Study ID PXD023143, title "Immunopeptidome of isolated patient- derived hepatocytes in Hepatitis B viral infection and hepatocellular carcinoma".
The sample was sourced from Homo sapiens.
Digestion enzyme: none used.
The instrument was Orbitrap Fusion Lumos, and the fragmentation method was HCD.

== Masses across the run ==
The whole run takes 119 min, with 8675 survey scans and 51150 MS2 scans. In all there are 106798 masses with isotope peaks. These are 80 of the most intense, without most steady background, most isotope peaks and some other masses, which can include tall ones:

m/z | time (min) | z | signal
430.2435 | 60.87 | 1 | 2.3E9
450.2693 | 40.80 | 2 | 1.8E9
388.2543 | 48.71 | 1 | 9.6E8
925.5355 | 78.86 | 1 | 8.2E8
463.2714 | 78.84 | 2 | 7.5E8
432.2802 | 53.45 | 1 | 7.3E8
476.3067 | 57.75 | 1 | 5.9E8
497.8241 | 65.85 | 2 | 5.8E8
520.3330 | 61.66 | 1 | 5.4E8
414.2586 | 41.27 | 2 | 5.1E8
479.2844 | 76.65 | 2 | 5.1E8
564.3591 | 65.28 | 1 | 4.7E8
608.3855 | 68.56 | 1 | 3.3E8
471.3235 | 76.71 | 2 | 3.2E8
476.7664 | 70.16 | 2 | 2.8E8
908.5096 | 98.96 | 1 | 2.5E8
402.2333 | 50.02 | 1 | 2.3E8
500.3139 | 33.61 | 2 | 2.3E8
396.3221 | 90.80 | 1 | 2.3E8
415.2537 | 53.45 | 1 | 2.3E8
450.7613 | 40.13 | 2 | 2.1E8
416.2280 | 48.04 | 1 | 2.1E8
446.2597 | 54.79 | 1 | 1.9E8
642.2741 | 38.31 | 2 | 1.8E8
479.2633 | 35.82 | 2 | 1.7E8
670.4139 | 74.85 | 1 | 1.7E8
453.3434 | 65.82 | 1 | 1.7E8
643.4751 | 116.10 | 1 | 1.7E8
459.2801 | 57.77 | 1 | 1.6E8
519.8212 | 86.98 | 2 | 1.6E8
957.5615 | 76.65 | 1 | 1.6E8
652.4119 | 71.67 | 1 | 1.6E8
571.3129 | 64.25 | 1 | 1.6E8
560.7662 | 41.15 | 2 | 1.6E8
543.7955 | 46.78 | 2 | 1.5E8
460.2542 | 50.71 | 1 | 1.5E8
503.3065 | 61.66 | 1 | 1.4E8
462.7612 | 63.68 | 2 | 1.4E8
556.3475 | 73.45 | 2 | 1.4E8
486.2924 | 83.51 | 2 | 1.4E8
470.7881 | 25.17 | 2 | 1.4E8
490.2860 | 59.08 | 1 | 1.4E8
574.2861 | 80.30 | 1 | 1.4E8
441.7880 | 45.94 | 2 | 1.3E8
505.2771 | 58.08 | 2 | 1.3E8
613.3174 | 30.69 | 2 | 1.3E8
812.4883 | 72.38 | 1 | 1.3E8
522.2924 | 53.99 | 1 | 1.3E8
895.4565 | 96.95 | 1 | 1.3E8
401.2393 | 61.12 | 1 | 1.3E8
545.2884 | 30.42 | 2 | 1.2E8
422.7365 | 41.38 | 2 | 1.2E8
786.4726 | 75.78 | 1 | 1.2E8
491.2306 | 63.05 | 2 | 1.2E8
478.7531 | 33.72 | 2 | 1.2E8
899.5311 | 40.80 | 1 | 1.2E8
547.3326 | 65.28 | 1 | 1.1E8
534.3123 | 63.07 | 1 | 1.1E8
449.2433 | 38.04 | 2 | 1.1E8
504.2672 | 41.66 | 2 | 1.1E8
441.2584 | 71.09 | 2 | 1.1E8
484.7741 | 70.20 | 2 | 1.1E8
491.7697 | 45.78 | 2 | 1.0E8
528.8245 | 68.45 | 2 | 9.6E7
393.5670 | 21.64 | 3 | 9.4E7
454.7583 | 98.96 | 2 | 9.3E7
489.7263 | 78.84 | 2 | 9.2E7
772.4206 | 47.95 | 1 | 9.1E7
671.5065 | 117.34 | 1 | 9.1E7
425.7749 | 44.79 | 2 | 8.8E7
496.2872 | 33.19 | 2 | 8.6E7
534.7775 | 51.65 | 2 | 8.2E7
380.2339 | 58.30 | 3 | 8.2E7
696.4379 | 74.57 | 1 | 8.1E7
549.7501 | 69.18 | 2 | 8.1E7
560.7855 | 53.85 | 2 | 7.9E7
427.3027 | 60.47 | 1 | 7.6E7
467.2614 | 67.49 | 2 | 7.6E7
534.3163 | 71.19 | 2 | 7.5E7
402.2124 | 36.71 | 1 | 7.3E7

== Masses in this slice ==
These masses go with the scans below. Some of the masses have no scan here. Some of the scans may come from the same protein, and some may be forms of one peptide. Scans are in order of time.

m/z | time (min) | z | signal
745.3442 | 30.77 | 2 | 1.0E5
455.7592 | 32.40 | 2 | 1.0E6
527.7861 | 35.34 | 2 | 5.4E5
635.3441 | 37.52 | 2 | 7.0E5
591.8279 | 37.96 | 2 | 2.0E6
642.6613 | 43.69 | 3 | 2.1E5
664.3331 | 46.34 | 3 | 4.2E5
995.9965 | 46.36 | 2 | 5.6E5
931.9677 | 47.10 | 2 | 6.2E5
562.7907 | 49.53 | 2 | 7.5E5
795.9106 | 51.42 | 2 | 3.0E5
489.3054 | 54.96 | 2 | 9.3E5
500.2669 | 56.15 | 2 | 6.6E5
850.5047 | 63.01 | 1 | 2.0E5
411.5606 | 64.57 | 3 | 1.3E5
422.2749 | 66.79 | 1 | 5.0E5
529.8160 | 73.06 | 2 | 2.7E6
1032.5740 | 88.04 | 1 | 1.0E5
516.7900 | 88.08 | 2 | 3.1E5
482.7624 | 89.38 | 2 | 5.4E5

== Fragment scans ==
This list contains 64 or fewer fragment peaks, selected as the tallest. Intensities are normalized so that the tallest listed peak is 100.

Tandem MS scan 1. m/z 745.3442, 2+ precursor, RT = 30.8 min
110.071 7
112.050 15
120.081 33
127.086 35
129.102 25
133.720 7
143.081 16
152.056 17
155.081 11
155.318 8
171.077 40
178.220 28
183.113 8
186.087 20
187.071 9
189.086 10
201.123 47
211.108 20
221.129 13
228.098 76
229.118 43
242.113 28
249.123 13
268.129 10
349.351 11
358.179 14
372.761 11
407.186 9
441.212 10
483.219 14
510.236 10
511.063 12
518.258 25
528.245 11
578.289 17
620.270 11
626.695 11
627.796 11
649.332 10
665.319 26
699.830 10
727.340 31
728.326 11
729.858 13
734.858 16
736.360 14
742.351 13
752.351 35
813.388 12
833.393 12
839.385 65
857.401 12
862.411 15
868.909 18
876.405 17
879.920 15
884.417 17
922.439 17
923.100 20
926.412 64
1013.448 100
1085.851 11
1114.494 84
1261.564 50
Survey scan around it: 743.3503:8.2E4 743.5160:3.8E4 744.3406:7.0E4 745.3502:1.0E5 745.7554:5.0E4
Putative peptide: EVFTSSSSSSSRQT
Match probability: 0.99
Annotation: 120.081 -> F immonium, 171.077 -> internal TS-H2O, 189.086 -> internal TS, 201.123 -> a2, 211.108 -> b2-H2O, 221.129 -> internal FT-CO, 229.118 -> b2, 249.123 -> internal FT, 358.179 -> b3-H2O, 578.289 -> y5, 665.319 -> y6, 752.351 -> y7, 839.385 -> y8, 926.412 -> y9, 1013.448 -> y10, 1114.494 -> y11, 1261.564 -> y12

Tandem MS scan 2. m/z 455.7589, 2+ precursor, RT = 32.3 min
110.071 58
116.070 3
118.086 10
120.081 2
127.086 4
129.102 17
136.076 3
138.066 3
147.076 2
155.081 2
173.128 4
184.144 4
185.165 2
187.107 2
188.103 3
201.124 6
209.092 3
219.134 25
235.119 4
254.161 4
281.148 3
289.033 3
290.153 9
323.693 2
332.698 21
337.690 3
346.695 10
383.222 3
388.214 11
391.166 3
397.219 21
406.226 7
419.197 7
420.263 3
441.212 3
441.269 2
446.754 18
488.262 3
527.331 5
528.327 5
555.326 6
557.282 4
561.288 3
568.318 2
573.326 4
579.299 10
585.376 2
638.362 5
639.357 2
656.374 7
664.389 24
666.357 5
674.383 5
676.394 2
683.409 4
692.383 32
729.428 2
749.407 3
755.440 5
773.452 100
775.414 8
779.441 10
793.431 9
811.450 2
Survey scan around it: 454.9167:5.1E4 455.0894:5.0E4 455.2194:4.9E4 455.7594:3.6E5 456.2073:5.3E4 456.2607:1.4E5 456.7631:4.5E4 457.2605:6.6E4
Putative peptide: HPRTSITV
Match probability: 0.99
Annotation: 110.071 -> H immonium, 118.086 -> y1, 201.124 -> y2-H2O, 219.134 -> y2, 235.119 -> b2, 254.161 -> internal PR, 281.148 -> b5-H2O++, 290.153 -> b5++, 337.690 -> b6-H2O++, 346.695 -> b6++, 388.214 -> b7-H2O++, 397.219 -> b7++, 446.754 -> precursor-H2O++, 555.326 -> internal PRTSI, 561.288 -> b5-H2O, 579.299 -> b5, 656.374 -> internal PRTSIT, 664.389 -> a6, 676.394 -> y6, 692.383 -> b6, 755.440 -> y7-H2O, 773.452 -> y7, 775.414 -> b7-H2O, 793.431 -> b7

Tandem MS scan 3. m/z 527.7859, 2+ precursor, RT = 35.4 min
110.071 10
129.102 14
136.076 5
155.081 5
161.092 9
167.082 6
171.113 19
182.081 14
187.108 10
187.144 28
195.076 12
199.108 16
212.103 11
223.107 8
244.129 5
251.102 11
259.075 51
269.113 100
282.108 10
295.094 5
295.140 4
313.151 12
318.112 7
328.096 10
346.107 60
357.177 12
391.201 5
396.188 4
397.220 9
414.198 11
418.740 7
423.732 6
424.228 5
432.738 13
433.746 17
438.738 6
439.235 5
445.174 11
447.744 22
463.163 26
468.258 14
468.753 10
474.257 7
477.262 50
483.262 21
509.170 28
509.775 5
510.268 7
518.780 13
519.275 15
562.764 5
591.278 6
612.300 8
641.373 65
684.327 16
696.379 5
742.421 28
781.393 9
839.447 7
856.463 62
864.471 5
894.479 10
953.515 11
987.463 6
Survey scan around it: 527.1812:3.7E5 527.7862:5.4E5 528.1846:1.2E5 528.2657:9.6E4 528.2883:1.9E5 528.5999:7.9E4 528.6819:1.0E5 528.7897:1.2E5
Putative peptide: TPNTPRNLAA
Match probability: 0.99
Annotation: 161.092 -> y2, 171.113 -> a2, 199.108 -> b2, 212.103 -> internal PN, 295.140 -> b3-H2O, 313.151 -> b3, 391.201 -> b7++, 396.188 -> b4-H2O, 414.198 -> b4, 438.738 -> b8-H2O++, 439.235 -> b8-NH3++, 447.744 -> b8++, 468.258 -> y9-H2O++, 468.753 -> y9-NH3++, 474.257 -> b9-H2O++, 477.262 -> y9++, 483.262 -> b9++, 518.780 -> precursor-H2O++, 519.275 -> precursor-NH3++, 641.373 -> y6, 742.421 -> y7, 781.393 -> b7, 856.463 -> y8, 894.479 -> b8, 953.515 -> y9

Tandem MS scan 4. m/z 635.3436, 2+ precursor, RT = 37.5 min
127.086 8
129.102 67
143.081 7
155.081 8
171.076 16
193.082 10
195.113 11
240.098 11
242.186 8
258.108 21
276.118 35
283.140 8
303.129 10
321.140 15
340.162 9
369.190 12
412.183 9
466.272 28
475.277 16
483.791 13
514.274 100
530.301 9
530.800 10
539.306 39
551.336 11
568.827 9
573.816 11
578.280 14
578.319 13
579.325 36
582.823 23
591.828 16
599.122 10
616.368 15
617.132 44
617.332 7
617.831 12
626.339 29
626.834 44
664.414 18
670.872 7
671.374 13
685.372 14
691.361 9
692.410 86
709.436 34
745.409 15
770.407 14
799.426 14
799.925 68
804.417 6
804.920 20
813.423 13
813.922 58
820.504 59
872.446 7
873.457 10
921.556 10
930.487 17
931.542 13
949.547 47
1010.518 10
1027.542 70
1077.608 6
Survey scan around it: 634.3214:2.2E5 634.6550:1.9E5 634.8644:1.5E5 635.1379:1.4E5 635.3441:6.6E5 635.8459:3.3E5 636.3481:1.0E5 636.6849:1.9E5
Putative peptide: (-17.03)-QTRPILKEQSS
Match probability: 0.99
Annotation: 193.082 -> y2, 303.129 -> y3-H2O, 321.140 -> y3, 369.190 -> b3, 466.272 -> b8-H2O++, 475.277 -> b8++, 530.301 -> b9-H2O++, 530.800 -> b9-H2O++ iso1, 539.306 -> b9++, 573.816 -> b10-H2O++, 578.280 -> y5, 579.325 -> b5, 582.823 -> b10++, 626.339 -> precursor-H2O++, 626.834 -> precursor-NH3++, 664.414 -> a6, 691.361 -> y6, 692.410 -> b6, 820.504 -> b7, 921.556 -> a8, 931.542 -> b8-H2O, 949.547 -> b8, 1077.608 -> b9

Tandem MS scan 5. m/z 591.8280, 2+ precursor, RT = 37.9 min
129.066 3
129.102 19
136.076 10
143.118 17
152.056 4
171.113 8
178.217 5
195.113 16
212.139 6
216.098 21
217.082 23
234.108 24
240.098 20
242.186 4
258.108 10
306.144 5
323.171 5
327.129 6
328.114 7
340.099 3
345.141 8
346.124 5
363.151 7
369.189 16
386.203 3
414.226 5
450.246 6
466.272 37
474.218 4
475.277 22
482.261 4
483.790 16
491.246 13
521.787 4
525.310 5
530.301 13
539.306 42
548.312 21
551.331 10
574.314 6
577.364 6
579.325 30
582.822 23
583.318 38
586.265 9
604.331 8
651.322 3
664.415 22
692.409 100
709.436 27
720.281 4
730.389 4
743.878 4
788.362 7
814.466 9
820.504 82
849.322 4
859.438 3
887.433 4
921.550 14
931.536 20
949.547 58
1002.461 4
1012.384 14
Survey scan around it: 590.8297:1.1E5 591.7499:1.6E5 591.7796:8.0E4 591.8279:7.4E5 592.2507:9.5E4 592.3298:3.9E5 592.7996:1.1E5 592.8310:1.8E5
Relative to scan 4, the neutral mass is about 87.03 Da lighter. Shared peaks include scan 4's b3, b5, b6, b7, b8, b8++ and b9++. Moved by the same mass: scan 4's y3 to 234.108 (y2 here), y5 to 491.246 (y4 here), y6 to 604.331 (y5 here).
Putative peptide: (-17.03)-QTRPILKEQS
Match probability: 0.99
Annotation: 216.098 -> y2-H2O, 217.082 -> y2-NH3, 234.108 -> y2, 240.098 -> internal EQ-H2O, 242.186 -> internal LK, 258.108 -> internal EQ, 345.141 -> y3-H2O, 346.124 -> y3-NH3, 363.151 -> y3, 369.189 -> b3, 386.203 -> internal KEQ, 466.272 -> b8-H2O++, 474.218 -> y4-NH3, 475.277 -> b8++, 491.246 -> y4, 530.301 -> b9-H2O++, 539.306 -> b9++, 551.331 -> a5, 579.325 -> b5, 582.822 -> precursor-H2O++, 583.318 -> precursor-NH3++, 604.331 -> y5, 664.415 -> a6, 692.409 -> b6, 814.466 -> y7, 820.504 -> b7, 921.550 -> a8, 931.536 -> b8-H2O, 949.547 -> b8

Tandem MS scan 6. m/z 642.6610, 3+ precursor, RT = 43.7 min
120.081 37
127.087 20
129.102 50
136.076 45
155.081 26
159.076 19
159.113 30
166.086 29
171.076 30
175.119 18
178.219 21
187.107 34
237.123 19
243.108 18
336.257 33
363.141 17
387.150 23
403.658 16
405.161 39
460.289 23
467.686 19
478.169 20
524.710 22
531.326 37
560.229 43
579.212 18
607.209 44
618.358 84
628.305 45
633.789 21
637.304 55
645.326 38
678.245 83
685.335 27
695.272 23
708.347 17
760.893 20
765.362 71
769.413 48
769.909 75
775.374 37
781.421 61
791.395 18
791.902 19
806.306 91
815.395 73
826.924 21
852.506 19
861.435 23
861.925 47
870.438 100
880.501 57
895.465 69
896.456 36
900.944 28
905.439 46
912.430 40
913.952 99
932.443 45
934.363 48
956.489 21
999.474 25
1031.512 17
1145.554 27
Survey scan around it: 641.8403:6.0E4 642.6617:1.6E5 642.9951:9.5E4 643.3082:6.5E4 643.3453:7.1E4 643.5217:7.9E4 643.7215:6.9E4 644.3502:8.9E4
Putative peptide: no reliable match

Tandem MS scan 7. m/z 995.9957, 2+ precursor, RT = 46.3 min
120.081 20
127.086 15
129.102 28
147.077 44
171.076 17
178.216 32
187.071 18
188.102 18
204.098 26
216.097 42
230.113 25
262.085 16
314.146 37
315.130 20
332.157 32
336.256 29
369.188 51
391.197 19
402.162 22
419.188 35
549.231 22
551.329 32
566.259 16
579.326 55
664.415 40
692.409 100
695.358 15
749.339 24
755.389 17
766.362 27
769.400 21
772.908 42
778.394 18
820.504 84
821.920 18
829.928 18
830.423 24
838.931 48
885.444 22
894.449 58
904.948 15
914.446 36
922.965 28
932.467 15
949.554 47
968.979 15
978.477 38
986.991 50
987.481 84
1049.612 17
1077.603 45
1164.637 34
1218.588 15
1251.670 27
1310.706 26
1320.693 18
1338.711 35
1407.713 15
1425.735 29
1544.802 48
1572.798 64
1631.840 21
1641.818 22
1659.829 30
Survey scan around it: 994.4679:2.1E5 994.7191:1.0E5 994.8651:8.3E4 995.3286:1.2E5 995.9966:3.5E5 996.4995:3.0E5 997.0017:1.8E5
Compared with scan 4, this peptide measures about 721.30 Da heavier. Shared peaks include that scan's b3, b5, b6, b7, b8 and b9.
Putative peptide: (-17.03)-QTRPILKEQSSSSFSQGQ
Match probability: 0.99
Annotation: 120.081 -> F immonium, 147.077 -> y1, 187.071 -> y2-NH3, 188.102 -> internal QS-CO, 204.098 -> y2, 216.097 -> internal QS, 314.146 -> y3-H2O, 315.130 -> y3-NH3, 332.157 -> y3, 369.188 -> b3, 402.162 -> y4-NH3, 419.188 -> y4, 549.231 -> y5-NH3, 551.329 -> a5, 566.259 -> y5, 579.326 -> b5, 664.415 -> a6, 692.409 -> b6, 778.394 -> b14-NH3++, 820.504 -> b7, 830.423 -> b15++, 885.444 -> b16-H2O++, 894.449 -> b16++, 914.446 -> b17-NH3++, 922.965 -> b17++, 949.554 -> b8, 986.991 -> precursor-H2O++, 987.481 -> precursor-NH3++, 1049.612 -> a9, 1077.603 -> b9, 1164.637 -> b10, 1251.670 -> b11, 1310.706 -> a12, 1320.693 -> b12-H2O, 1338.711 -> b12, 1407.713 -> b13-H2O, 1425.735 -> b13, 1544.802 -> a14, 1572.798 -> b14, 1631.840 -> a15, 1641.818 -> b15-H2O, 1659.829 -> b15

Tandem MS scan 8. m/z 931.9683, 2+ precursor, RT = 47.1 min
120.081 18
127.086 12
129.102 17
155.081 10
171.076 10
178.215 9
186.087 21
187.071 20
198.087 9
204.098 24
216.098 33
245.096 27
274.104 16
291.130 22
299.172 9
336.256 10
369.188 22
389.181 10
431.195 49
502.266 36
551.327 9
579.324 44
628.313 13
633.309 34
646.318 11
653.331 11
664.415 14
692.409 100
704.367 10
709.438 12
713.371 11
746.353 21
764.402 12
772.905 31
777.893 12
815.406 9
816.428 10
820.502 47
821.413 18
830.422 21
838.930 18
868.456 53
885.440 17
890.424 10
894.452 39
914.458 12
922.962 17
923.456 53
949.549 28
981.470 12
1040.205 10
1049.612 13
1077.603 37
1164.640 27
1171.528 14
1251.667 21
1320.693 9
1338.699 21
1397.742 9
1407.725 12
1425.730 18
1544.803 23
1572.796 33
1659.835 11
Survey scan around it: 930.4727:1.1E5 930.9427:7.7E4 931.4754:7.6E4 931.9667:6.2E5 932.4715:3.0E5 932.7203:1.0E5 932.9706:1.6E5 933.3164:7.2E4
Compared with scan 7, the neutral mass is about 128.05 Da lighter. The peaks in common include that scan's b10, b11, b12, b13, b14, b15, b15++ and b16++. Shifted by that mass: scan 7's y3 to 204.098 (y2 here), y4 to 291.130 (y3 here).
Putative peptide: (-17.03)-QTRPILKEQSSSSFSQG
Match probability: 0.99
Annotation: 120.081 -> F immonium, 186.087 -> y2-H2O, 187.071 -> y2-NH3, 198.087 -> internal QS-H2O, 204.098 -> y2, 216.098 -> internal QS, 274.104 -> y3-NH3, 291.130 -> y3, 369.188 -> b3, 551.327 -> a5, 579.324 -> b5, 664.415 -> a6, 692.409 -> b6, 704.367 -> b13-H2O++, 713.371 -> b13++, 777.893 -> b14-H2O++, 820.502 -> b7, 821.413 -> b15-H2O++, 830.422 -> b15++, 885.440 -> b16-H2O++, 894.452 -> b16++, 922.962 -> precursor-H2O++, 923.456 -> precursor-NH3++, 949.549 -> b8, 1049.612 -> a9, 1077.603 -> b9, 1164.640 -> b10, 1171.528 -> y11, 1251.667 -> b11, 1320.693 -> b12-H2O, 1338.699 -> b12, 1397.742 -> a13, 1407.725 -> b13-H2O, 1425.730 -> b13, 1544.803 -> a14, 1572.796 -> b14, 1659.835 -> b15

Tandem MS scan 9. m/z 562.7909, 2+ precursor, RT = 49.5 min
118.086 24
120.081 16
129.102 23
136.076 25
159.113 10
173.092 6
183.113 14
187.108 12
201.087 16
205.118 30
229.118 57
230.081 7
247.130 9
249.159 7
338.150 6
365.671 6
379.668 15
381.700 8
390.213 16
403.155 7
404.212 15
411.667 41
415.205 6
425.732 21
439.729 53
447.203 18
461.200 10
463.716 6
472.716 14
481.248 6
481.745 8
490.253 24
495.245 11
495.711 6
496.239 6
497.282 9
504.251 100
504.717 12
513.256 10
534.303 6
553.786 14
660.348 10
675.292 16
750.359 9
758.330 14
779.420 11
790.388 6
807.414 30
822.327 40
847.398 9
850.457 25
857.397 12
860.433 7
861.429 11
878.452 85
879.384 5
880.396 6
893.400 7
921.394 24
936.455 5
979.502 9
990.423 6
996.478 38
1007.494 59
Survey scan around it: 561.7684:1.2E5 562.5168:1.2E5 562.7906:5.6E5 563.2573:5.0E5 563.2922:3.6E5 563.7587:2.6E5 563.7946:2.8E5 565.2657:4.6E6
Putative peptide: KPRDYFAEV
Match probability: 0.99
Annotation: 118.086 -> y1, 120.081 -> F immonium, 136.076 -> Y immonium, 173.092 -> internal AE-CO, 201.087 -> internal AE, 229.118 -> y2-H2O, 247.130 -> y2, 404.212 -> b6++, 439.729 -> b7++, 495.245 -> b8-H2O++, 497.282 -> b4, 504.251 -> b8++, 553.786 -> precursor-H2O++, 660.348 -> b5, 750.359 -> internal PRDYFA, 779.420 -> a6, 790.388 -> b6-NH3, 807.414 -> b6, 850.457 -> a7, 861.429 -> b7-NH3, 878.452 -> b7, 979.502 -> a8, 996.478 -> y8, 1007.494 -> b8

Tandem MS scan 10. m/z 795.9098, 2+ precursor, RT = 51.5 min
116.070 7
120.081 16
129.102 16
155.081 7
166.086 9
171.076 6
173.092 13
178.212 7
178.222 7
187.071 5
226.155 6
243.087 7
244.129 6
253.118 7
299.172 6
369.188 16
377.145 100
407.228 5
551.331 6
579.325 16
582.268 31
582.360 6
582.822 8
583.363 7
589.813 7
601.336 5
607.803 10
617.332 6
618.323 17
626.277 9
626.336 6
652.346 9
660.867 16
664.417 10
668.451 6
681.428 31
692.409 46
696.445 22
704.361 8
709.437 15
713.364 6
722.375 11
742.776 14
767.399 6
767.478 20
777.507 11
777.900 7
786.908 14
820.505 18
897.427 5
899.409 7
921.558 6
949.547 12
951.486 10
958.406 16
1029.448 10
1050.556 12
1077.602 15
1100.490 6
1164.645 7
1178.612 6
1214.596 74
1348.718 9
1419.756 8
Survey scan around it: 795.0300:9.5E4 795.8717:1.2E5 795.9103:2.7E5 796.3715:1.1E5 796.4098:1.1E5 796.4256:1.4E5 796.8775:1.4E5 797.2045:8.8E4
Against scan 8, the neutral mass is about 272.12 Da lighter. The peaks in common include scan 8's b3, b5, b6, b7, b8, b9, b10 and b13++. Moved by the same mass: scan 8's y11 to 899.409 (y8 here).
Putative peptide: (-17.03)-QTRPILKEQSSSSF
Match probability: 0.99
Annotation: 120.081 -> F immonium, 166.086 -> y1, 253.118 -> y2, 369.188 -> b3, 551.331 -> a5, 579.325 -> b5, 582.822 -> b10++, 617.332 -> b11-H2O++, 626.336 -> b11++, 664.417 -> a6, 692.409 -> b6, 704.361 -> b13-H2O++, 713.364 -> b13++, 786.908 -> precursor-H2O++, 820.505 -> b7, 899.409 -> y8, 921.558 -> a8, 949.547 -> b8, 1077.602 -> b9, 1164.645 -> b10

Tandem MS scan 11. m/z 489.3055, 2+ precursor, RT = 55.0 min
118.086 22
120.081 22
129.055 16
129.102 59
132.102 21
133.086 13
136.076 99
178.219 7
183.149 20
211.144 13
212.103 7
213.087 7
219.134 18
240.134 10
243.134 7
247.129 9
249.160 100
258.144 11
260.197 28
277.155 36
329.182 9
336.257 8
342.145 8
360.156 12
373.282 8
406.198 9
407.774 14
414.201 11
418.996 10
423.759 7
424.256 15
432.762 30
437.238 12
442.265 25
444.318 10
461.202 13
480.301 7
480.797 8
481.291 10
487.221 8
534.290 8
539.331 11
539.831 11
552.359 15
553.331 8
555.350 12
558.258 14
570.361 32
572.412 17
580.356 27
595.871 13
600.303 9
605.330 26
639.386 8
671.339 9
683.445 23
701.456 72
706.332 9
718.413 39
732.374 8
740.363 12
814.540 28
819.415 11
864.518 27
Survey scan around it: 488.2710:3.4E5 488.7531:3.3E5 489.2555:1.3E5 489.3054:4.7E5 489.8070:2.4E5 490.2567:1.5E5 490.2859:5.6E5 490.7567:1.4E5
Putative peptide: YLEKAIKI
Match probability: 0.99
Annotation: 132.102 -> y1, 136.076 -> Y immonium, 240.134 -> internal EK-H2O, 243.134 -> internal LE, 249.160 -> a2, 258.144 -> internal EK, 260.197 -> y2, 277.155 -> b2, 329.182 -> internal EKA, 373.282 -> y3, 406.198 -> b3, 407.774 -> y7++, 423.759 -> b7++, 442.265 -> internal LEKA, 444.318 -> y4, 480.301 -> precursor-H2O++, 480.797 -> precursor-NH3++, 534.290 -> b4, 572.412 -> y5, 605.330 -> b5, 683.445 -> y6-H2O, 701.456 -> y6, 718.413 -> b6, 814.540 -> y7

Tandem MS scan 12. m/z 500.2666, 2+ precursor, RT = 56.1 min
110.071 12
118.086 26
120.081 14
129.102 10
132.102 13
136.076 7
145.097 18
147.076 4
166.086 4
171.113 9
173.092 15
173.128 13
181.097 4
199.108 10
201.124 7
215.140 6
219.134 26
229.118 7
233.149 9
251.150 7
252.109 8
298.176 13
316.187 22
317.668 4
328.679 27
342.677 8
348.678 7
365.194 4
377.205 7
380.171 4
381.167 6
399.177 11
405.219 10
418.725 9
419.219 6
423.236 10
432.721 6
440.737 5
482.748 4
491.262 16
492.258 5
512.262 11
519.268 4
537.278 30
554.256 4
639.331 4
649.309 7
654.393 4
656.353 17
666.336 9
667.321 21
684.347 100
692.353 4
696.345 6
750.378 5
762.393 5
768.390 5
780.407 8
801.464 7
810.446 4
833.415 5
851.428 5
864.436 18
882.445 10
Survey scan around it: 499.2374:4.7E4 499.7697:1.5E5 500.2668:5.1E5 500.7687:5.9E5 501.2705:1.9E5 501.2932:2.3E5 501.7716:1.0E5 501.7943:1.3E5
Putative peptide: TAIHNFPTV
Match probability: 0.99
Annotation: 110.071 -> H immonium, 118.086 -> y1, 120.081 -> F immonium, 145.097 -> a2, 171.113 -> internal PT-CO, 173.092 -> b2, 181.097 -> internal PT-H2O, 199.108 -> internal PT, 201.124 -> y2-H2O, 219.134 -> y2, 251.150 -> internal IH, 252.109 -> internal HN, 298.176 -> y3-H2O, 316.187 -> y3, 342.677 -> b6++, 348.678 -> y6-H2O++, 365.194 -> internal IHN, 399.177 -> internal HNF, 423.236 -> b4, 432.721 -> b8-H2O++, 440.737 -> y8-H2O++, 491.262 -> precursor-H2O++, 512.262 -> internal IHNF, 519.268 -> b5-H2O, 537.278 -> b5, 656.353 -> a6, 666.336 -> b6-H2O, 667.321 -> b6-NH3, 684.347 -> b6, 696.345 -> y6-H2O, 864.436 -> b8-H2O, 882.445 -> b8

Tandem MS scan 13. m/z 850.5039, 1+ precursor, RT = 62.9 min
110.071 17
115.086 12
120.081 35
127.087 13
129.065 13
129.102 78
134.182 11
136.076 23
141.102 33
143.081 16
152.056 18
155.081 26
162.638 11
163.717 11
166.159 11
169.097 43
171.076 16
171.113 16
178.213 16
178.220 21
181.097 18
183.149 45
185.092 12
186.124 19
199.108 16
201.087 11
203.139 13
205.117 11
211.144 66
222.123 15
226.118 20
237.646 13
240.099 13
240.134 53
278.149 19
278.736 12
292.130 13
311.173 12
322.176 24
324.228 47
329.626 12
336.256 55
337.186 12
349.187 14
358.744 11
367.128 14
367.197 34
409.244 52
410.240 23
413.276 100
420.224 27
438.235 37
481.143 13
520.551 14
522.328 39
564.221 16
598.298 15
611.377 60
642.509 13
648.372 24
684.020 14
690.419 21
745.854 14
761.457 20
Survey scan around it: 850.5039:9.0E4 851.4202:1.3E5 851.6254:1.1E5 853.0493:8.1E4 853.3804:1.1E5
Putative peptide: APAPTPILA
Match probability: 0.99
Annotation: 141.102 -> a2, 169.097 -> b2, 203.139 -> y2, 240.134 -> b3, 324.228 -> internal PIL, 337.186 -> b4, 367.197 -> internal PAPT, 409.244 -> internal PTPI, 410.240 -> a5, 413.276 -> y4, 420.224 -> b5-H2O, 438.235 -> b5, 522.328 -> internal PTPIL, 611.377 -> y6, 648.372 -> b7, 761.457 -> b8

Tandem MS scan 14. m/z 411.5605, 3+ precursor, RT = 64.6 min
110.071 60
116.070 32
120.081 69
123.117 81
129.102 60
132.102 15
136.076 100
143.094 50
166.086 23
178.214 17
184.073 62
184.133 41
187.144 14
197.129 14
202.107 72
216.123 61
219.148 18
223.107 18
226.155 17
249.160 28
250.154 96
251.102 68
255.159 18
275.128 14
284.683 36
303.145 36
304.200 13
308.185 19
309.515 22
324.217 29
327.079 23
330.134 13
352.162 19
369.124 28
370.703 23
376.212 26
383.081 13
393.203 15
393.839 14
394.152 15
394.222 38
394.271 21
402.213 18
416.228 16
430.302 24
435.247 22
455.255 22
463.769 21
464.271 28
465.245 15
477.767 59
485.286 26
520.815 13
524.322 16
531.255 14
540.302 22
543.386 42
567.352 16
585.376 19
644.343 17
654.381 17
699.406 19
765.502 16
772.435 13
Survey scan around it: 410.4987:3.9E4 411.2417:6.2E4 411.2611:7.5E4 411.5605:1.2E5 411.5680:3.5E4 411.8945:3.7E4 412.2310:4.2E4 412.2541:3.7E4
Putative peptide: LYSPKIEVHF
Match probability: 0.99
Annotation: 110.071 -> H immonium, 120.081 -> F immonium, 136.076 -> Y immonium, 166.086 -> y1, 249.160 -> a2, 303.145 -> y2, 402.213 -> y3, 435.247 -> y7++, 531.255 -> y4, 567.352 -> internal PKIEV, 644.343 -> y5, 772.435 -> y6

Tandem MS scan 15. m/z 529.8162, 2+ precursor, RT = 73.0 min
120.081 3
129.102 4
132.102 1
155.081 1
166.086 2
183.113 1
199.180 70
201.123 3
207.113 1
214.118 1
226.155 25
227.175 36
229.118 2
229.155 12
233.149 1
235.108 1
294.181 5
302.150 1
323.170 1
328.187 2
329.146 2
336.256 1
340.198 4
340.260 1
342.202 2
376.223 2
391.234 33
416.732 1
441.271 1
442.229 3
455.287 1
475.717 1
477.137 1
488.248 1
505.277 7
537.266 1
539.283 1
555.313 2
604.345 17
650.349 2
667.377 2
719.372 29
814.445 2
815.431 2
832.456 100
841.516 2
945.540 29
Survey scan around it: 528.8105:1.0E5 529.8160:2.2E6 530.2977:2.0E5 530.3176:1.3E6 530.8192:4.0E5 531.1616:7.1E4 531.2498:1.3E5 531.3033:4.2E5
Putative peptide: ILLDVNPKF
Match probability: 0.99
Annotation: 120.081 -> F immonium, 166.086 -> y1, 199.180 -> a2, 201.123 -> internal LD-CO, 214.118 -> internal VN, 226.155 -> internal PK, 227.175 -> b2, 229.118 -> internal LD, 294.181 -> y2, 328.187 -> internal LDV, 329.146 -> internal DVN, 340.198 -> internal NPK, 340.260 -> b3, 342.202 -> internal LLD, 391.234 -> y3, 416.732 -> y7++, 441.271 -> internal LLDV, 442.229 -> internal LDVN, 455.287 -> b4, 488.248 -> y4-NH3, 505.277 -> y4, 604.345 -> y5, 719.372 -> y6, 814.445 -> y7-H2O, 815.431 -> y7-NH3, 832.456 -> y7, 945.540 -> y8

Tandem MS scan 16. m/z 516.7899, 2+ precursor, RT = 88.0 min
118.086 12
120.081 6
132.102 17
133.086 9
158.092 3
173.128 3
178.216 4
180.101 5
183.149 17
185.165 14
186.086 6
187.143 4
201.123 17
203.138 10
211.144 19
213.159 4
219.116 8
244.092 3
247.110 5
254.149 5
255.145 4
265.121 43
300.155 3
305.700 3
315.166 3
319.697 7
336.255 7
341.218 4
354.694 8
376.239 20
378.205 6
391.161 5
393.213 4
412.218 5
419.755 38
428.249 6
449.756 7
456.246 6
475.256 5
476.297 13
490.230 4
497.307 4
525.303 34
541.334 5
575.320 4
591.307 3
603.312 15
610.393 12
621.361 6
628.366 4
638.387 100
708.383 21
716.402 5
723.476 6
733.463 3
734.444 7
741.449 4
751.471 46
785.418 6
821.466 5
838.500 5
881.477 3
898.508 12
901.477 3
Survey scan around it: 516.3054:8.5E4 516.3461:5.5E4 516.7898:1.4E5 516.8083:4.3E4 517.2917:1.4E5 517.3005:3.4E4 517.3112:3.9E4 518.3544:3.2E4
Putative peptide: VIQDFINAL
Match probability: 0.90
Annotation: 120.081 -> F immonium, 132.102 -> y1, 185.165 -> a2, 203.138 -> y2, 213.159 -> b2, 300.155 -> y3-NH3, 341.218 -> b3, 428.249 -> a4, 456.246 -> b4, 575.320 -> a5, 603.312 -> b5, 716.402 -> b6, 901.477 -> b8

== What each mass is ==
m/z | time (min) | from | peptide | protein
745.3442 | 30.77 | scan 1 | EVFTSSSSSSSRQT | KRT16 (or a close relative), a contaminant
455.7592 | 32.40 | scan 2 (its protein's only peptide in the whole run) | HPRTSITV | EXOSC5 (rests on one peptide)
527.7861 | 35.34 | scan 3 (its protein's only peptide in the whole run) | TPNTPRNLAA | SNX14 (rests on one peptide)
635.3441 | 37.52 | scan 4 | (-17.03)-QTRPILKEQSS | KRT16 (or a close relative), a contaminant
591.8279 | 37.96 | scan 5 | (-17.03)-QTRPILKEQS | KRT16 (or a close relative), a contaminant
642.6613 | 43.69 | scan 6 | not assigned | -
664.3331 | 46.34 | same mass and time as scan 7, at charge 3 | (-17.03)-QTRPILKEQSSSSFSQGQ | KRT16 (or a close relative), a contaminant
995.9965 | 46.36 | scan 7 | (-17.03)-QTRPILKEQSSSSFSQGQ | KRT16 (or a close relative), a contaminant
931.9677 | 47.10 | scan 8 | (-17.03)-QTRPILKEQSSSSFSQG | KRT16 (or a close relative), a contaminant
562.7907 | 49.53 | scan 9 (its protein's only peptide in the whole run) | KPRDYFAEV | TCF7L1 (rests on one peptide)
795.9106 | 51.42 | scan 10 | (-17.03)-QTRPILKEQSSSSF | KRT16 (or a close relative), a contaminant
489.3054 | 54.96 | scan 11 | YLEKAIKI | USP7
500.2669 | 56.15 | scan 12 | TAIHNFPTV | PRRC2C
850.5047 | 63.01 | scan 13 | APAPTPILA | PRRC2C
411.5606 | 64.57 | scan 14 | LYSPKIEVHF | PRKDC
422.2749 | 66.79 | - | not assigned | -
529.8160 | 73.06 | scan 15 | ILLDVNPKF | TGM2
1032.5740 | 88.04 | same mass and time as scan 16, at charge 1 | VIQDFINAL | PRKDC
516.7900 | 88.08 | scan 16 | VIQDFINAL | PRKDC
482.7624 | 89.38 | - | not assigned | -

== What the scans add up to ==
- Scans 1, 4, 5, 7, 8 and 10: 6 peptides of Keratin, type I cytoskeletal 16 (KRT16, P08779), a common contaminant. These scans cover residues 442-471 of its 473 residues.
- Scans 12 and 13: 2 peptides of Protein PRRC2C (PRRC2C, Q9Y520). These scans cover residues 1837-1845 and 2488-2496 of its 2896 residues.
- Scans 14 and 16: 2 peptides of DNA-dependent protein kinase catalytic subunit (PRKDC, P78527). These scans cover residues 2545-2554 and 3567-3575 of its 4128 residues.